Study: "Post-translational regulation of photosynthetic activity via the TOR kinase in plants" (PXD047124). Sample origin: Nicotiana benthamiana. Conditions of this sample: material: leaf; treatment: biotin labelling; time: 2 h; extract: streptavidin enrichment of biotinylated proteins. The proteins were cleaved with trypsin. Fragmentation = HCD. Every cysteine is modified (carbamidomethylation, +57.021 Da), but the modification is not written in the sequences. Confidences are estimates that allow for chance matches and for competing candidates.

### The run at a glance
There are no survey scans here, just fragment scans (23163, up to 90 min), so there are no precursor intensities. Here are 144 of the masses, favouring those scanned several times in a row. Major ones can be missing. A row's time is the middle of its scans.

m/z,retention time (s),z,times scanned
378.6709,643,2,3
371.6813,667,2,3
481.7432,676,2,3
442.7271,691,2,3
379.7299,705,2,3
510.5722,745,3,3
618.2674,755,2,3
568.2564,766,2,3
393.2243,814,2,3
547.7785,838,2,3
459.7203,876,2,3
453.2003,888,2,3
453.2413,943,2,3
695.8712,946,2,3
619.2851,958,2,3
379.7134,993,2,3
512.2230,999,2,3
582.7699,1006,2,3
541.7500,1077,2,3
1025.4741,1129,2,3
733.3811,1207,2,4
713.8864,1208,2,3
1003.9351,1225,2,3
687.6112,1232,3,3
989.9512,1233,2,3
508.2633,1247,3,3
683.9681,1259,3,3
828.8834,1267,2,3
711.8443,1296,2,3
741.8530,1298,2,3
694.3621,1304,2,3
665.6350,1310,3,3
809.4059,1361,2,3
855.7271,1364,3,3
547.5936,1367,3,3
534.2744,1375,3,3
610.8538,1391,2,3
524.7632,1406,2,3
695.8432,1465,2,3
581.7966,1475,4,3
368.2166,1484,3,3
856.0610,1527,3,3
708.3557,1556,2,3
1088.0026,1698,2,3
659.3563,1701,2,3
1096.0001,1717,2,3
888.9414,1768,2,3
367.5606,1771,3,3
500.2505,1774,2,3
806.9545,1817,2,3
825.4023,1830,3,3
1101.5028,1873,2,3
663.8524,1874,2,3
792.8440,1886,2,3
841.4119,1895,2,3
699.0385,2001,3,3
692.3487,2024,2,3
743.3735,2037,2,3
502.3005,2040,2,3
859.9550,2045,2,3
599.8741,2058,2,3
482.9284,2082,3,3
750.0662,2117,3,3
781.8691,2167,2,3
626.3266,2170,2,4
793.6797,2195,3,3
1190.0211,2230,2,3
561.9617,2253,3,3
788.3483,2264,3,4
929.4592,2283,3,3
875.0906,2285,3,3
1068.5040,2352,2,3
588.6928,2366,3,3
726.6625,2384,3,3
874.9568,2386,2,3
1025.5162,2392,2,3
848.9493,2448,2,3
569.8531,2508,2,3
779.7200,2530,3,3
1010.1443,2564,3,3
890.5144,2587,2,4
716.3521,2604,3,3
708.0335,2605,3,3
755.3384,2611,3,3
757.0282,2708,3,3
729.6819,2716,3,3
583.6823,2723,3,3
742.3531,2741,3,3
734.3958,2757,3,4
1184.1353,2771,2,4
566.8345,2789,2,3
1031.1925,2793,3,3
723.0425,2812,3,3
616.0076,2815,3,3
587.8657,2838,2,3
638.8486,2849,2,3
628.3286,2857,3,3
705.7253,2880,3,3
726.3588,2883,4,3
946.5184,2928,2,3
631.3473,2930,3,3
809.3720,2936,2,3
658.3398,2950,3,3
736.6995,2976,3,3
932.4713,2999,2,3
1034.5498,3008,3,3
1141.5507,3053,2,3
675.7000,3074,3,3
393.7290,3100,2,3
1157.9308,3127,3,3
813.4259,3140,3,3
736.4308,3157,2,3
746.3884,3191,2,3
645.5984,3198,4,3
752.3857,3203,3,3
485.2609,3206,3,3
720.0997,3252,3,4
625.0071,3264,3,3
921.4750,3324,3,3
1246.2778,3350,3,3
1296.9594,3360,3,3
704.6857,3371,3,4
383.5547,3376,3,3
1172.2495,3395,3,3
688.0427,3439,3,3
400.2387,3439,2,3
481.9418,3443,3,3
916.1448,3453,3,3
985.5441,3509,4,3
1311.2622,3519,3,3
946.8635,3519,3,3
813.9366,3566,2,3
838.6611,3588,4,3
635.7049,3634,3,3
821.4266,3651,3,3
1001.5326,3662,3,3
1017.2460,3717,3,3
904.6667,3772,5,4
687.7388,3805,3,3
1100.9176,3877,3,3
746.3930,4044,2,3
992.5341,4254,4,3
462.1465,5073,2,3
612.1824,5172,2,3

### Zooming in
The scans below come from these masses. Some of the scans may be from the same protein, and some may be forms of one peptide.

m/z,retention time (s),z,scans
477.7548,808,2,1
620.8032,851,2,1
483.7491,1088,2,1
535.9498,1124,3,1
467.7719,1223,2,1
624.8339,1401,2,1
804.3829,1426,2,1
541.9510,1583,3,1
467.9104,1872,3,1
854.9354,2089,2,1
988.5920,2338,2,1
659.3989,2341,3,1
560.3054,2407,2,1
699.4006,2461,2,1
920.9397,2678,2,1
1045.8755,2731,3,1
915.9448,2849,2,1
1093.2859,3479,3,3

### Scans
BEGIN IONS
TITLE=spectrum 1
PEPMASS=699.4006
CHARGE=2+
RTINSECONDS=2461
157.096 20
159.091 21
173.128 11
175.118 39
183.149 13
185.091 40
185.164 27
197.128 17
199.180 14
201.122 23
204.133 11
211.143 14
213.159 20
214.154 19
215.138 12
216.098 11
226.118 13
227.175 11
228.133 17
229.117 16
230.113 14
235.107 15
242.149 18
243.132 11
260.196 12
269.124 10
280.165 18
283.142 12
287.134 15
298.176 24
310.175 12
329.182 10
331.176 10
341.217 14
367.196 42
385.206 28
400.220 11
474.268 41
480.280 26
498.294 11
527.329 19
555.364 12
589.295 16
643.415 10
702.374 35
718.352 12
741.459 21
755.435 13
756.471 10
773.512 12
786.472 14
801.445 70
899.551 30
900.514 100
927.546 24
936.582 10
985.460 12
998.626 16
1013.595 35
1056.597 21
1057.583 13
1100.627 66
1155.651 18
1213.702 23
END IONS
Fragment annotation: 175.12: y1 +R, 474.27: y4 +GIE, 589.30: y5 +D, 702.37: y6 +L, 801.45: y7 +V, 900.51: y8 +V, 1013.60: y9 +I, 1100.63: y10 +S, 1213.70: y11 +L, 185.09: b2 +SP, 298.18: b3 +L, 385.21: b4 +S, 498.29: b5 +I, 287.13: y2-NH3, 400.22: y3-NH3, 280.17: b3-H2O, 367.20: b4-H2O, 480.28: b5-H2O, 157.10: a2, 173.13: internal LS-CO, 183.15: internal PL-CO, 185.16: internal IV-CO, 201.12: internal LS, 211.14: internal PL, 213.16: internal IV, 215.14: internal IE-CO, 229.12: internal LD, 243.13: internal IE
Match: SPLSIVVLDGIER
Match probability: 99%
Protein: Vesicle-fusing ATPase (LOC107817451, A0A1S4CCB8, Nicotiana tabacum)

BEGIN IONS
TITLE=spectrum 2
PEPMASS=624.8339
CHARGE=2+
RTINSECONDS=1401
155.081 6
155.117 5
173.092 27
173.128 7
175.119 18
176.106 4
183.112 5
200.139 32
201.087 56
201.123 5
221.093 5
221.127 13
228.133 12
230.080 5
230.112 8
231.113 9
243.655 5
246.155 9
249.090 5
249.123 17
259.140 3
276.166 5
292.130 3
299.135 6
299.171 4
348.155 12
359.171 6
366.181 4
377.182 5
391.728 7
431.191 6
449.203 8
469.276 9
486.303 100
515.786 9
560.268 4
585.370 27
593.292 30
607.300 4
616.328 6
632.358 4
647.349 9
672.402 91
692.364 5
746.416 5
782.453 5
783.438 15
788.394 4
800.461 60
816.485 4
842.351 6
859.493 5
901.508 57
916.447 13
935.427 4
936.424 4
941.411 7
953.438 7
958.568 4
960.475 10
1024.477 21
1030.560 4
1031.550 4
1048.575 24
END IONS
Fragment annotation: 175.12: y1 +R, 276.17: y2 +T, 486.30: y4 +PL, 585.37: y5 +V, 672.40: y6 +S, 800.46: y7 +Q, 901.51: y8 +T, 1048.58: y9 +F, 201.09: b2 +AE, 348.16: b3 +F, 449.20: b4 +T, 259.14: y2-NH3, 469.28: y4-NH3, 782.45: y7-H2O, 783.44: y7-NH3, 391.73: y7-H2O++, 1030.56: y9-H2O, 1031.55: y9-NH3, 515.79: y9-H2O++, 431.19: b4-H2O, 173.09: a2, 221.13: internal FT-CO, 230.11: internal TQ, 231.11: internal FT-H2O, 249.12: internal FT, 359.17: internal FTQ-H2O, 377.18: internal FTQ
Match: AEFTQSVPLTR
Match probability: 99%
Protein: Phosphoglucan, water dikinase, chloroplastic (LOC104227331, A0A1U7WGS7, Nicotiana sylvestris)
Further peaks fit a co-eluting peptide: QYVLVGSAGTVR, charge 2, m/z 625.35; its peaks: 292.13: b2, 647.35: y7, 746.42: y8, 859.49: y9, 958.57: y10

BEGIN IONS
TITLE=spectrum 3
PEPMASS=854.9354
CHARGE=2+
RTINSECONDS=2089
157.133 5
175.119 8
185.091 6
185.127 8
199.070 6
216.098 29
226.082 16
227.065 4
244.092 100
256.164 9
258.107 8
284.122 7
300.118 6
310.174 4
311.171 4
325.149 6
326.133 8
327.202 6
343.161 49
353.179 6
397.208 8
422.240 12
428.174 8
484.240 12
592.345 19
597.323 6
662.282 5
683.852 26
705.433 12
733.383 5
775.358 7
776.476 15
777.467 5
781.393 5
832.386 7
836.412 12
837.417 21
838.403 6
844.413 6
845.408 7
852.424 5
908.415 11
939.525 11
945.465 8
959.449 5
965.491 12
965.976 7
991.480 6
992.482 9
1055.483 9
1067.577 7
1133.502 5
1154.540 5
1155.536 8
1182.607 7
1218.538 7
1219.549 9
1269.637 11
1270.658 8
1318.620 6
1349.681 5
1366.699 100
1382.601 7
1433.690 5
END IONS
Fragment annotation: 422.24: y4, 592.35: y6 +GI, 705.43: y7 +L, 776.48: y8 +A, 939.53: y9 +Y, 1067.58: y10 +Q, 1182.61: y11 +D, 1269.64: y12 +S, 1366.70: y13 +P, 683.85: y13++, 733.38: y14++ +V, 244.09: b2 +NE, 343.16: b3 +V, 1349.68: y13-NH3, 226.08: b2-H2O, 227.07: b2-NH3, 325.15: b3-H2O, 326.13: b3-NH3, 216.10: a2, 185.09: internal PS, 300.12: internal PSD, 428.17: internal PSDQ
Match: NEVPSDQYALGIAGFK
Match probability: 90%
Protein: Uncharacterized protein LOC104234758 (LOC104234758, A0A1U7XAL6, Nicotiana sylvestris)
Further peaks fit a co-eluting peptide: ALAAYYFGSEEAM(ox)IR, charge 2, m/z 854.40; its peaks: 175.12: y1, 185.13: b2, 256.16: b3, 327.20: b4, 908.42: y8, 1055.48: y9, 1218.54: y10

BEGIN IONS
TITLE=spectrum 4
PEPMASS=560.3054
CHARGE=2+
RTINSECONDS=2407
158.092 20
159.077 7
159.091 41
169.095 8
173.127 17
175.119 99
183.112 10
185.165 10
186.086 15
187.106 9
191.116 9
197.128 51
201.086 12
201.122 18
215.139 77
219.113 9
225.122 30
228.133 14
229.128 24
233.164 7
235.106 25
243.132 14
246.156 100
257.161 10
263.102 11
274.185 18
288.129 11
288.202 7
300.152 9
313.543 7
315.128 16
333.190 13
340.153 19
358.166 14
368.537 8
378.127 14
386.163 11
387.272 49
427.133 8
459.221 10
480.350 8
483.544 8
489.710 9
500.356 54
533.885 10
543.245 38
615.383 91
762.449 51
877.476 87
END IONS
Fragment annotation: 175.12: y1 +R, 274.19: y2 +V, 387.27: y3 +L, 500.36: y4 +I, 615.38: y5 +D, 762.45: y6 +F, 877.48: y7 +D, 243.13: b2 +EL, 158.09: y1-NH3, 257.16: y2-NH3, 225.12: b2-H2O, 340.15: b3-H2O, 215.14: a2, 235.11: internal DF-CO, 263.10: internal DF, 378.13: internal DFD
Match: ELDFDILVR
Match probability: 99%
Protein: Paladin-like (LOC107810619, A0A1S4BQ16, Nicotiana tabacum)

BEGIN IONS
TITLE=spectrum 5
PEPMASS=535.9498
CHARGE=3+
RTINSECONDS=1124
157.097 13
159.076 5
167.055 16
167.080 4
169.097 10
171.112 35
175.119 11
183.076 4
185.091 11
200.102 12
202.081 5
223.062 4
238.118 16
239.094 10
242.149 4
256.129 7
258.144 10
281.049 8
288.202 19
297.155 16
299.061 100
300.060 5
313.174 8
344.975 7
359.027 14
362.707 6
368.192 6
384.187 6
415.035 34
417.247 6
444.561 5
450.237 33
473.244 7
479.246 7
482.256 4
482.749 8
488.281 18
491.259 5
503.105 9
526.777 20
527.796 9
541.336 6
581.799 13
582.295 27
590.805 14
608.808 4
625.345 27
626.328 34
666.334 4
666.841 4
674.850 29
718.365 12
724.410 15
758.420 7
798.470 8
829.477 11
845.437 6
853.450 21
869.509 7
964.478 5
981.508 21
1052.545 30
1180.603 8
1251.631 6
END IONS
Fragment annotation: 175.12: y1 +R, 288.20: y2 +L, 417.25: y3 +E, 488.28: y4 +A, 625.35: y5 +H, 313.17: y5++, 724.41: y6 +V, 362.71: y6++, 853.45: y7 +E, 491.26: y8++ +Q, 1052.55: y9 +A, 526.78: y9++, 1180.60: y10 +Q, 590.81: y10++, 1251.63: y11 +A, 626.33: y11++, 674.85: y12++ +P, 450.24: y12+++, 718.37: y13++ +S, 479.25: y13+++, 171.11: b2 +VA, 258.14: b3 +S, 482.26: y8-H2O++, 482.75: y8-NH3++, 581.80: y10-H2O++, 582.30: y10-NH3++, 666.33: y12-NH3++, 964.48: b10-NH3, 157.10: internal SP-CO, 159.08: internal AS, 167.08: internal SP-H2O, 169.10: internal PA, 185.09: internal SP, 200.10: internal AQ, 238.12: internal ASP-H2O, 256.13: internal ASP, 297.16: internal PAQ, 368.19: internal PAQA, 384.19: internal SPAQ, 666.84: y12-NH3++ 13C
Match: VASPAQAQEVHAELR
Match probability: 99%
Protein: Triosephosphate isomerase, cytosolic (LOC104240174, A0A1U7XMH5, Nicotiana sylvestris)

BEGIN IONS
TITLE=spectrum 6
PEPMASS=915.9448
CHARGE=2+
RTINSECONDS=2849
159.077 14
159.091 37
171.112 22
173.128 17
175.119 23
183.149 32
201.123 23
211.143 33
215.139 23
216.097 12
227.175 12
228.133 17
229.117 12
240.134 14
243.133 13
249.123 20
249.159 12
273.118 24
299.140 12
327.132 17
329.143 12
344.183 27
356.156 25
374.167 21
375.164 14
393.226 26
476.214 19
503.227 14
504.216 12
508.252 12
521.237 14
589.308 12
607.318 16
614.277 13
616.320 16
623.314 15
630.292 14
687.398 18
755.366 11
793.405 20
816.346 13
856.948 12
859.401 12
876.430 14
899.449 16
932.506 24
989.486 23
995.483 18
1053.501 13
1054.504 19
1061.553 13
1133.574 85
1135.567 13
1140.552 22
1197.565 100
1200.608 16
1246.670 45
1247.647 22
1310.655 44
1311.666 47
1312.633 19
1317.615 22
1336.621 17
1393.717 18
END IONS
Fragment annotation: 175.12: y1 +R, 393.23: y3 +FA, 508.25: y4 +D, 607.32: y5 +V, 793.41: y6 +W, 1140.55: y9 +SLM(ox), 1197.57: y10 +G, 1310.66: y11 +L, 159.08: b2 +TG, 273.12: b3 +N, 374.17: b4 +T, 521.24: b5 +F, 589.31: y5-H2O, 1133.57: y10-CH4SO, 356.16: b4-H2O, 503.23: b5-H2O, 504.22: b5-NH3, 159.09: Imm-W, 1311.67: y11 13C
Match: TGNTFLGSLM(ox)WVDFAR
Match probability: 99%
Protein: Uncharacterized protein LOC104235854 (LOC104235854, A0A1U7XAV1, Nicotiana sylvestris)

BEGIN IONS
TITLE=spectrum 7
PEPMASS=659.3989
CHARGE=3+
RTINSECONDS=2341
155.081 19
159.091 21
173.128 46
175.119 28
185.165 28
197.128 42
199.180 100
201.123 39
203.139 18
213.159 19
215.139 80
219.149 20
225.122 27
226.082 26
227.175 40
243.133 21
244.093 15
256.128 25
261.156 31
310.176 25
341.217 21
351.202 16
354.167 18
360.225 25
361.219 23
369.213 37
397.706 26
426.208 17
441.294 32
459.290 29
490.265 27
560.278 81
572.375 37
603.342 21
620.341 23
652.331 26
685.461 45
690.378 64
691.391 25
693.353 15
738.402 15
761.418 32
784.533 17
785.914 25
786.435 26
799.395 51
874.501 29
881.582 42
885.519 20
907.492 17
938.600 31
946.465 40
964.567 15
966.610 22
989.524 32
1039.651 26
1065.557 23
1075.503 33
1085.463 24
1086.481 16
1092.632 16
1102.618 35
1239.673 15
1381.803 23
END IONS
Fragment annotation: 261.16: y2 +NK, 360.23: y3 +V, 459.29: y4 +V, 572.38: y5 +L, 685.46: y6 +I, 784.53: y7 +V, 881.58: y8 +P, 441.29: y8++, 938.60: y9 +G, 1039.65: y10 +T, 1381.80: y14, 227.18: b2 +II, 199.18: a2, 256.13: internal PGT, 369.21: internal IPGT
Match: IIPGTLPSSATGPVILVVNK
Match probability: 99%
Protein: a variant or close relative of Phosphoglucan, water dikinase, chloroplastic (LOC104227331, A0A1U7WGS7, Nicotiana sylvestris)
Further peaks fit a co-eluting peptide: ENYTVMHLDLASLESVR, charge 3, m/z 659.66; its peaks: 175.12: y1, 244.09: b2, 361.22: y3, 490.27: y4, 603.34: y5, 690.38: y6, 761.42: y7, 874.50: y8, 989.52: y9, 1239.67: y11

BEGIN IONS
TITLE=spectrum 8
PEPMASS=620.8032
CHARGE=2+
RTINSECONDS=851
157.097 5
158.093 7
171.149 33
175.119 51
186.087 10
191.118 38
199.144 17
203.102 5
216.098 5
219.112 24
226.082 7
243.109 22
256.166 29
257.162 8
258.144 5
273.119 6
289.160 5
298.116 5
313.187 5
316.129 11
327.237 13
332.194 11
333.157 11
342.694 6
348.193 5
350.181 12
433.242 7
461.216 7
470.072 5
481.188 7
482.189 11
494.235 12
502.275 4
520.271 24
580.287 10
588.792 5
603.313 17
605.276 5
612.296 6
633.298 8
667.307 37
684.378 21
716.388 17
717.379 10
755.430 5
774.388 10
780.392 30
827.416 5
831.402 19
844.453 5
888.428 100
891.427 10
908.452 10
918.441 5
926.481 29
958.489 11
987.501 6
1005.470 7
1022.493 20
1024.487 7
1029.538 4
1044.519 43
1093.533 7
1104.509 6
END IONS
Fragment annotation: 332.19: y3 +GQK, 433.24: y4 +T, 520.27: y5 +S, 667.31: y6 +M(ox), 780.39: y7 +I, 908.45: y8 +Q, 1022.49: y9 +N, 1093.53: y10 +A, 219.11: b2 +FA, 333.16: b3 +N, 461.22: b4 +Q, 257.16: y2-H2O, 258.14: y2-NH3, 603.31: y6-CH4SO, 844.45: y8-CH4SO, 891.43: y8-NH3, 1005.47: y9-NH3, 1029.54: y10-CH4SO, 316.13: b3-NH3, 191.12: a2, 612.30: parent-NH3++
Match: FANQIM(ox)STGQK
Match probability: 99%
Protein: Vesicle-fusing ATPase (LOC107817451, A0A1S4CCB8, Nicotiana tabacum)

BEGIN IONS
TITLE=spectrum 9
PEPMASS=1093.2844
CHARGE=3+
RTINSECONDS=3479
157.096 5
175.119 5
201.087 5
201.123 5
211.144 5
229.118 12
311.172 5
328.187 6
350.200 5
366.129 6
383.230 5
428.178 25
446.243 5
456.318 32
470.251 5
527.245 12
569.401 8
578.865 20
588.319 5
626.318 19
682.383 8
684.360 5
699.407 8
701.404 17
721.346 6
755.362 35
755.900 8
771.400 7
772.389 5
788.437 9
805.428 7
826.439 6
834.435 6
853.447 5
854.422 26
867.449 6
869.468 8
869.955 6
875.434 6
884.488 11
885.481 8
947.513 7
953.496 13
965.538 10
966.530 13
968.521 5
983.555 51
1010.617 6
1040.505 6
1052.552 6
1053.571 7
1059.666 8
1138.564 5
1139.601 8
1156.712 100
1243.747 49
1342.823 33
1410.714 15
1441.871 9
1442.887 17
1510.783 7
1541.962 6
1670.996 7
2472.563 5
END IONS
Fragment annotation: 456.32: y4, 569.40: y5 +L, 1059.67: y9, 1156.71: y10 +P, 578.87: y10++, 1243.75: y11 +S, 1342.82: y12 +V, 1441.87: y13 +V, 699.41: b7, 884.49: b9 +GQ, 983.56: b10 +V, 1410.71: b14, 383.23: b4-H2O, 682.38: b7-NH3, 867.45: b9-NH3, 965.54: b10-H2O, 966.53: b10-NH3, 201.12: internal VE-CO, 211.14: internal LP, 229.12: internal VE, 328.19: internal VVE, 428.18: internal PSQD, 527.25: internal PSQDV, 588.32: internal PPFVF, 626.32: internal PSQDVV, 701.40: internal PPFVFL
Match: IVSTLNAGQVPSQDVVEVVVSPPFVFLPLVK
Match probability: 90%
Protein: a variant or close relative of Triosephosphate isomerase, cytosolic (LOC104240174, A0A1U7XMH5, Nicotiana sylvestris)

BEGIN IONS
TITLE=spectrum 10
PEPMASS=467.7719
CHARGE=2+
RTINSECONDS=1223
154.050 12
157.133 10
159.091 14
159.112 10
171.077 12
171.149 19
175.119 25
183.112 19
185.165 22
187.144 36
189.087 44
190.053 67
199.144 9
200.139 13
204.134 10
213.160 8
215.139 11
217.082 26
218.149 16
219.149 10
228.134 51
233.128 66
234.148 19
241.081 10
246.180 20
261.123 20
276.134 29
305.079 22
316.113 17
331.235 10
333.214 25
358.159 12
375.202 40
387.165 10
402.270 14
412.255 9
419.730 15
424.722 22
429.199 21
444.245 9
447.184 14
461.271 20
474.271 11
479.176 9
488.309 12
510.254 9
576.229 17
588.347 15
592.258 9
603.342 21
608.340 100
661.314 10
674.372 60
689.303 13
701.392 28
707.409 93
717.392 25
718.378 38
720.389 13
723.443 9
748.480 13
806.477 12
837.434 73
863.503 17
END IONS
Fragment annotation: 234.15: y2 +SK, 333.21: y3 +V, 461.27: y4 +Q, 608.34: y5 +F, 707.41: y6 +V, 806.48: y7 +V, 863.50: y8 +G, 228.13: b3 +AGV, 474.27: b5 +VF, 701.39: b7 +QV, 444.25: y4-NH3, 200.14: a3, 375.20: internal VFQ
Match: AGVVFQVSK
Match probability: 99%
Protein: Phosphoglucan, water dikinase, chloroplastic (LOC104227331, A0A1U7WGS7, Nicotiana sylvestris)

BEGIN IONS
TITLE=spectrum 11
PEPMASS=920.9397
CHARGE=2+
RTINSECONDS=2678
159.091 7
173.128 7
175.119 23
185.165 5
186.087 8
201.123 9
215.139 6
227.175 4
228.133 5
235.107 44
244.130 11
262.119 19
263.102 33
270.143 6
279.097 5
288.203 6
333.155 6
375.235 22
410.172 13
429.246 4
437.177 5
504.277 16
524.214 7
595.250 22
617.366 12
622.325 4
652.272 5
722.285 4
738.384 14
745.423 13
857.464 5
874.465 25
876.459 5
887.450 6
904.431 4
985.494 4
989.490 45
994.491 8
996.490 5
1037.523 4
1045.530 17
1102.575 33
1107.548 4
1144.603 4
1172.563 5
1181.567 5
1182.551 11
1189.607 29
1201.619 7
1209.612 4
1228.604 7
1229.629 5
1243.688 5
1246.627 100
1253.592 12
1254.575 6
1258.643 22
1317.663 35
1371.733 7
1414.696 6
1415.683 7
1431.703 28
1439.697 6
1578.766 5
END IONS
Fragment annotation: 175.12: y1 +R, 288.20: y2 +I, 375.24: y3 +S, 504.28: y4 +E, 617.37: y5 +L, 745.42: y6 +Q, 874.47: y7 +E, 989.49: y8 +D, 1102.58: y9 +L, 1189.61: y10 +S, 1246.63: y11 +G, 1317.66: y12 +A, 1431.70: y13 +N, 1578.77: y14 +F, 263.10: b2 +DF, 410.17: b3 +F, 524.21: b4 +N, 595.25: b5 +A, 652.27: b6 +G, 235.11: a2, 173.13: internal SL-CO, 186.09: internal NA, 201.12: internal SL, 262.12: internal FN, 333.16: internal FNA
Match: DFFNAGSLDEQLESIR
Match probability: 99%
Protein: Phosphoglucan, water dikinase, chloroplastic (LOC104227331, A0A1U7WGS7, Nicotiana sylvestris)

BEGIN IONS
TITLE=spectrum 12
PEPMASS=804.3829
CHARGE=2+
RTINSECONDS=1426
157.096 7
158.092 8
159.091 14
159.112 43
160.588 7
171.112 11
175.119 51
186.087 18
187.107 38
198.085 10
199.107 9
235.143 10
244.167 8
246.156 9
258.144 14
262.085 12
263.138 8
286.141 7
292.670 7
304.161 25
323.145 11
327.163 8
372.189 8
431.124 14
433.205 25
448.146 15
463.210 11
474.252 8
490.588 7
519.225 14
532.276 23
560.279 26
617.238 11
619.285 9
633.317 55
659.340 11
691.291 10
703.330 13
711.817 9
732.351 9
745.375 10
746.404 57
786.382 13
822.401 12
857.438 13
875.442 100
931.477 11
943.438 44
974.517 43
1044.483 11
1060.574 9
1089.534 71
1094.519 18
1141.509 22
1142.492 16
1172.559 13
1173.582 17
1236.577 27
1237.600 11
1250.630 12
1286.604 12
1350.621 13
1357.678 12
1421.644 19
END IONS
Fragment annotation: 175.12: y1 +R, 304.16: y2 +E, 433.21: y3 +E, 532.28: y4 +V, 633.32: y5 +T, 746.40: y6 +L, 875.44: y7 +E, 974.52: y8 +V, 1089.53: y9 +D, 1236.58: y10 +M(ox), 1350.62: y11 +N, 1421.64: y12 +A, 187.11: b2 +SV, 258.14: b3 +A, 372.19: b4 +N, 519.23: b5 +M(ox), 158.09: y1-NH3, 857.44: y7-H2O, 1286.60: b12-H2O, 159.11: a2, 171.11: internal VA, 186.09: internal AN, 262.09: internal NM(ox), 448.15: internal ANM(ox)D
Match: SVANM(ox)DVELTVEER
Match probability: 99%
Protein: 14-3-3 protein 9 (LOC104242376, A0A1U7Y1B7, Nicotiana sylvestris)

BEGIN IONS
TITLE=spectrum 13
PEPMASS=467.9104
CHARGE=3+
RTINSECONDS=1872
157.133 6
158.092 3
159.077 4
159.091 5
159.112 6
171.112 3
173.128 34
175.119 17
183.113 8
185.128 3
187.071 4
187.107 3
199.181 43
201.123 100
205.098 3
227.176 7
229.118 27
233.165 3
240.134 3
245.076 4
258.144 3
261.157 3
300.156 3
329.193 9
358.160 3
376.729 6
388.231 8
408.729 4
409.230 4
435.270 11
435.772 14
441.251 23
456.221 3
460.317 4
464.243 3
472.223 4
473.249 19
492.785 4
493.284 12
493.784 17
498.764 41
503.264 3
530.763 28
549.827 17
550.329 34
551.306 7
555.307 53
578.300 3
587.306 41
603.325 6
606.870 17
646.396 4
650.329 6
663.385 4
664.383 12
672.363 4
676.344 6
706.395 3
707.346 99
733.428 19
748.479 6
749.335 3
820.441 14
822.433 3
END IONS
Fragment annotation: 175.12: y1 +R, 329.19: y3 +PG, 408.73: y7++, 473.25: y8++ +E, 530.76: y9++ +D, 587.31: y10++ +L, 229.12: b2 +DL, 158.09: y1-NH3, 376.73: y7-CH4SO++, 441.25: y8-CH4SO++, 464.24: y8-H2O++, 498.76: y9-CH4SO++, 555.31: y10-CH4SO++, 578.30: y10-H2O++, 201.12: a2, 358.16: internal LDE
Match: DLLDEALM(ox)RPGR
Match probability: 99%
Protein: Vesicle-fusing ATPase (LOC107817451, A0A1S4CCB8, Nicotiana tabacum)

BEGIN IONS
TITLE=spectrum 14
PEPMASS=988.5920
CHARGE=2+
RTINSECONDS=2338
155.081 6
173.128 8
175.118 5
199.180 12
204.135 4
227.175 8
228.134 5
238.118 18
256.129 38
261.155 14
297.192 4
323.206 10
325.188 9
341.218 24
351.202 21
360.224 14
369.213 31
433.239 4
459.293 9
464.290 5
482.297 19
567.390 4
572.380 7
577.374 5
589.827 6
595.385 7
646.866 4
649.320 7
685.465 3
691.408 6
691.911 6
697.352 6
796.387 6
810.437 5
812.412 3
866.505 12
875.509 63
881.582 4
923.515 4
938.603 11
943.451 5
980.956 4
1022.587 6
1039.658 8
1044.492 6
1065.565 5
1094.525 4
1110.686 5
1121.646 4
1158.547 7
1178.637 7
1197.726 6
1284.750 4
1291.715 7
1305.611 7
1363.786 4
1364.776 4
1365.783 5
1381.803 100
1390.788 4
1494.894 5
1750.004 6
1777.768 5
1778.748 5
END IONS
The same neutral mass as scan 7, in a different charge state and at about the same time. The peaks in common include that scan's y3, y4, y5, y6, y8, y9, y10 and y14.
Fragment annotation: 261.16: y2 +NK, 360.22: y3 +V, 459.29: y4 +V, 572.38: y5 +L, 685.47: y6 +I, 881.58: y8 +PV, 938.60: y9 +G, 1039.66: y10 +T, 1110.69: y11 +A, 1197.73: y12 +S, 1284.75: y13 +S, 1381.80: y14 +P, 691.41: y14++, 1494.89: y15 +L, 1750.00: y18 +PGT, 875.51: y18++, 227.18: b2 +II, 482.30: b5 +PGT, 595.39: b6 +L, 866.51: b9 +PSS, 1291.72: b14, 1363.79: y14-H2O, 1364.78: y14-NH3, 464.29: b5-H2O, 577.37: b6-H2O, 199.18: a2, 567.39: a6, 155.08: internal PG, 238.12: internal PGT-H2O, 256.13: internal PGT, 369.21: internal IPGT, 691.91: y14++ 13C, 1365.78: y14-NH3 13C
Match: IIPGTLPSSATGPVILVVNK
Match probability: 99%
Protein: a variant or close relative of Phosphoglucan, water dikinase, chloroplastic (LOC104227331, A0A1U7WGS7, Nicotiana sylvestris)

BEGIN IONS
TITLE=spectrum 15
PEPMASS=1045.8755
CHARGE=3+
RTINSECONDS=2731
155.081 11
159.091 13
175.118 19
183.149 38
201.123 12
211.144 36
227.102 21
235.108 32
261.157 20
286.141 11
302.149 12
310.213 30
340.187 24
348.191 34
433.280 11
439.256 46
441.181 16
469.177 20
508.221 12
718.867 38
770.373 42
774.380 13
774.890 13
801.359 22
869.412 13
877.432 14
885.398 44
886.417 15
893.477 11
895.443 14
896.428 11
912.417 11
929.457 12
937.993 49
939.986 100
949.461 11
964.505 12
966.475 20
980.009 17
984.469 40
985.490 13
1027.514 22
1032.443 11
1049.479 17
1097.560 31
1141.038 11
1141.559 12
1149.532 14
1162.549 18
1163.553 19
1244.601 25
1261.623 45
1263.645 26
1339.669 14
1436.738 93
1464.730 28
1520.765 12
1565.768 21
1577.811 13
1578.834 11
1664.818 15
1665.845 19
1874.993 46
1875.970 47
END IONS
Fragment annotation: 261.16: y2 +NK, 770.37: y7, 885.40: y8 +D, 984.47: y9 +V, 1097.56: y10 +L, 1339.67: y12 +EI, 1436.74: y13 +P, 718.87: y13++, 1565.77: y14 +E, 1664.82: y15 +V, 1874.99: y17 +PI, 937.99: y17++, 235.11: b2 +YA, 348.19: b3 +I, 877.43: b7, 1049.48: b9 +N(deam)G, 1162.55: b10 +L, 1261.62: b11 +V, 966.48: y9-H2O, 774.38: y14-H2O++, 774.89: y14-NH3++, 1032.44: b9-NH3, 1244.60: b11-NH3, 183.15: internal PI-CO, 211.14: internal PI, 227.10: internal EP, 286.14: internal N(deam)GL, 310.21: internal LVP, 340.19: internal PEI, 439.26: internal PIVE, 1163.55: b10 13C
Match: YAIICQQN(deam)GLVPIVEPEILVDGSHDINK
Match probability: 60%
Not ruled out: YAIICQ(deam)QNGLVPIVEPEILVDGSHDINK, 15%; YAIICQQ(deam)NGLVPIVEPEILVDGSHDINK, 15%
The doubt is over which residue is modified.
Protein: Fructose-bisphosphate aldolase (LOC104236811, A0A1U7XHJ7, Nicotiana sylvestris)

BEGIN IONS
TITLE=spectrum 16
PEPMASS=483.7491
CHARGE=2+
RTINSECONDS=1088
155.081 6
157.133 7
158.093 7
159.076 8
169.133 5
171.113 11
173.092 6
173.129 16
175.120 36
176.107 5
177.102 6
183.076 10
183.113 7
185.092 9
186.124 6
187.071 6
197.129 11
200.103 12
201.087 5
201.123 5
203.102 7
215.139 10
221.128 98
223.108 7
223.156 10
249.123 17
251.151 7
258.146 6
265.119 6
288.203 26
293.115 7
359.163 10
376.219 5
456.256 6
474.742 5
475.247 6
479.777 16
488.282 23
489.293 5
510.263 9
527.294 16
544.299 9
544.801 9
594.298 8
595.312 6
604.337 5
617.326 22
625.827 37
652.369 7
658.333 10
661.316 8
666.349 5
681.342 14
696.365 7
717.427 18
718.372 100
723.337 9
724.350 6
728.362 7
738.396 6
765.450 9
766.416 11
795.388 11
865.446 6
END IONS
Fragment annotation: 175.12: y1 +R, 288.20: y2 +I, 488.28: y4 +AE, 617.33: y5 +E, 718.37: y6 +T, 865.45: y7 +F, 249.12: b2 +TF, 158.09: y1-NH3, 221.13: a2, 474.74: parent-H2O++, 173.09: internal EA-CO, 183.08: internal EA-H2O, 201.09: internal EA, 475.25: parent-H2O++ 13C
Match: TFTEAEIR
Match probability: 99%
Protein: Phosphoglucan, water dikinase, chloroplastic (LOC104227331, A0A1U7WGS7, Nicotiana sylvestris)

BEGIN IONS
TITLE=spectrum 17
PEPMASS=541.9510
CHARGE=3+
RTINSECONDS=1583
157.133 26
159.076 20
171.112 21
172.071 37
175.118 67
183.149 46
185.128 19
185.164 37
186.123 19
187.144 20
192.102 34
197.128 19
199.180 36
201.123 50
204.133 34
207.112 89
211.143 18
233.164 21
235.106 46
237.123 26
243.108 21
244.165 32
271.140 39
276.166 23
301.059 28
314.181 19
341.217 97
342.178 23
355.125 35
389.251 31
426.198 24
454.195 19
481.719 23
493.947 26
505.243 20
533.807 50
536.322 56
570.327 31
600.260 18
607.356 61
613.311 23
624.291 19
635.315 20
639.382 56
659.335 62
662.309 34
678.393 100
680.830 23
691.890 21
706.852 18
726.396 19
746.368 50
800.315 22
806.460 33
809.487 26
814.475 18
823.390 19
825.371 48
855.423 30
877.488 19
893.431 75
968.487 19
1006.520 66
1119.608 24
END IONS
Fragment annotation: 204.13: y2 +GK, 659.34: y6, 746.37: y7 +S, 893.43: y8 +F, 1006.52: y9 +I, 1119.61: y10 +I, 235.11: b2 +YA, 505.24: b5 +GNV, 186.12: y2-H2O, 207.11: a2, 243.11: internal AGN, 271.14: internal GNV, 342.18: internal AGNV
Match: YAGNVIIFSPDKDGK
Match probability: 99%
Protein: Altered inheritance of mitochondria protein 32-like (LOC104240619, A0A1U7Y4R2, Nicotiana sylvestris)

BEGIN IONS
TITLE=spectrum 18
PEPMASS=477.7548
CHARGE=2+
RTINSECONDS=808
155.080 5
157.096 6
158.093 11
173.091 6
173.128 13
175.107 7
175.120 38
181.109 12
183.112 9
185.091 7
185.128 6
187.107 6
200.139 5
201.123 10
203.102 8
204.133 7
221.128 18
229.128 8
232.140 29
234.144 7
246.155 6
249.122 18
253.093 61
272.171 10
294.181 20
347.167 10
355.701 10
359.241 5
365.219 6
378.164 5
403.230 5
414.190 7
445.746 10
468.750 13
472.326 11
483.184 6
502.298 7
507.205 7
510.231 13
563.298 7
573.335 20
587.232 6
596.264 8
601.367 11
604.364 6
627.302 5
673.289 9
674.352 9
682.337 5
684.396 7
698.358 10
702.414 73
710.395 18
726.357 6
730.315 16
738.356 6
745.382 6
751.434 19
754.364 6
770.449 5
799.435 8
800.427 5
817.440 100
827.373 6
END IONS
Fragment annotation: 175.12: y1 +R, 246.16: y2 +A, 359.24: y3 +I, 472.33: y4 +L, 601.37: y5 +E, 702.41: y6 +T, 817.44: y7 +D, 253.09: b2 +HD, 483.18: b4 +TE, 596.26: b5 +L, 158.09: y1-NH3, 229.13: y2-NH3, 684.40: y6-H2O, 799.44: y7-H2O, 468.75: parent-H2O++, 185.13: internal IA
Match: HDTELIAR
Match probability: 99%
Protein: Chorismate synthase (LOC104231760, A0A1U7WWY9, Nicotiana sylvestris)

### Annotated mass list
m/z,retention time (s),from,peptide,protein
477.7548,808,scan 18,HDTELIAR,Chorismate synthase (A0A1U7WWY9)
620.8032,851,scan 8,FANQIM(ox)STGQK,Vesicle-fusing ATPase (A0A1S4CCB8)
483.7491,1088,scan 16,TFTEAEIR,"Phosphoglucan, water dikinase, chloroplastic (A0A1U7WGS7)"
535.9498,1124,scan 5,VASPAQAQEVHAELR,"Triosephosphate isomerase, cytosolic (A0A1U7XMH5)"
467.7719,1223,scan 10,AGVVFQVSK,"Phosphoglucan, water dikinase, chloroplastic (A0A1U7WGS7)"
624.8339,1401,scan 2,AEFTQSVPLTR,"Phosphoglucan, water dikinase, chloroplastic (A0A1U7WGS7)"
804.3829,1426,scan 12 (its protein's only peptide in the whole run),SVANM(ox)DVELTVEER,14-3-3 protein 9 (A0A1U7Y1B7) (rests on one peptide)
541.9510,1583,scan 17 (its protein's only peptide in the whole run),YAGNVIIFSPDKDGK,Altered inheritance of mitochondria protein 32-like (A0A1U7Y4R2) (rests on one peptide)
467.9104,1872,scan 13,DLLDEALM(ox)RPGR,Vesicle-fusing ATPase (A0A1S4CCB8)
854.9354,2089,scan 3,NEVPSDQYALGIAGFK,Uncharacterized protein LOC104234758 (A0A1U7XAL6)
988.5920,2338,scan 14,IIPGTLPSSATGPVILVVNK,"a variant or close relative of Phosphoglucan, water dikinase, chloroplastic (A0A1U7WGS7)"
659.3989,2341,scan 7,IIPGTLPSSATGPVILVVNK,"a variant or close relative of Phosphoglucan, water dikinase, chloroplastic (A0A1U7WGS7)"
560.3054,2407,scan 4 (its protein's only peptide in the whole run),ELDFDILVR,Paladin-like (A0A1S4BQ16) (rests on one peptide)
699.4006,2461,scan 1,SPLSIVVLDGIER,Vesicle-fusing ATPase (A0A1S4CCB8)
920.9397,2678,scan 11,DFFNAGSLDEQLESIR,"Phosphoglucan, water dikinase, chloroplastic (A0A1U7WGS7)"
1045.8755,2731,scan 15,YAIICQQN(deam)GLVPIVEPEILVDGSHDINK (site uncertain),Fructose-bisphosphate aldolase (A0A1U7XHJ7)
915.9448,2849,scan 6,TGNTFLGSLM(ox)WVDFAR,Uncharacterized protein LOC104235854 (A0A1U7XAV1)
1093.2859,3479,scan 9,IVSTLNAGQVPSQDVVEVVVSPPFVFLPLVK,"a variant or close relative of Triosephosphate isomerase, cytosolic (A0A1U7XMH5)"

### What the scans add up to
- Scans 1, 8 and 13: 3 peptides of Vesicle-fusing ATPase (LOC107817451, A0A1S4CCB8, Nicotiana tabacum). These scans cover residues 132-142, 373-384 and 588-600 of its 739 residues.
- Scans 2, 7, 10, 11, 14 and 16: 5 peptides of Phosphoglucan, water dikinase, chloroplastic (LOC104227331, A0A1U7WGS7, Nicotiana sylvestris) or of its close relatives.
- Scans 5 and 9: 2 peptides of Triosephosphate isomerase, cytosolic (LOC104240174, A0A1U7XMH5, Nicotiana sylvestris) or of its close relatives.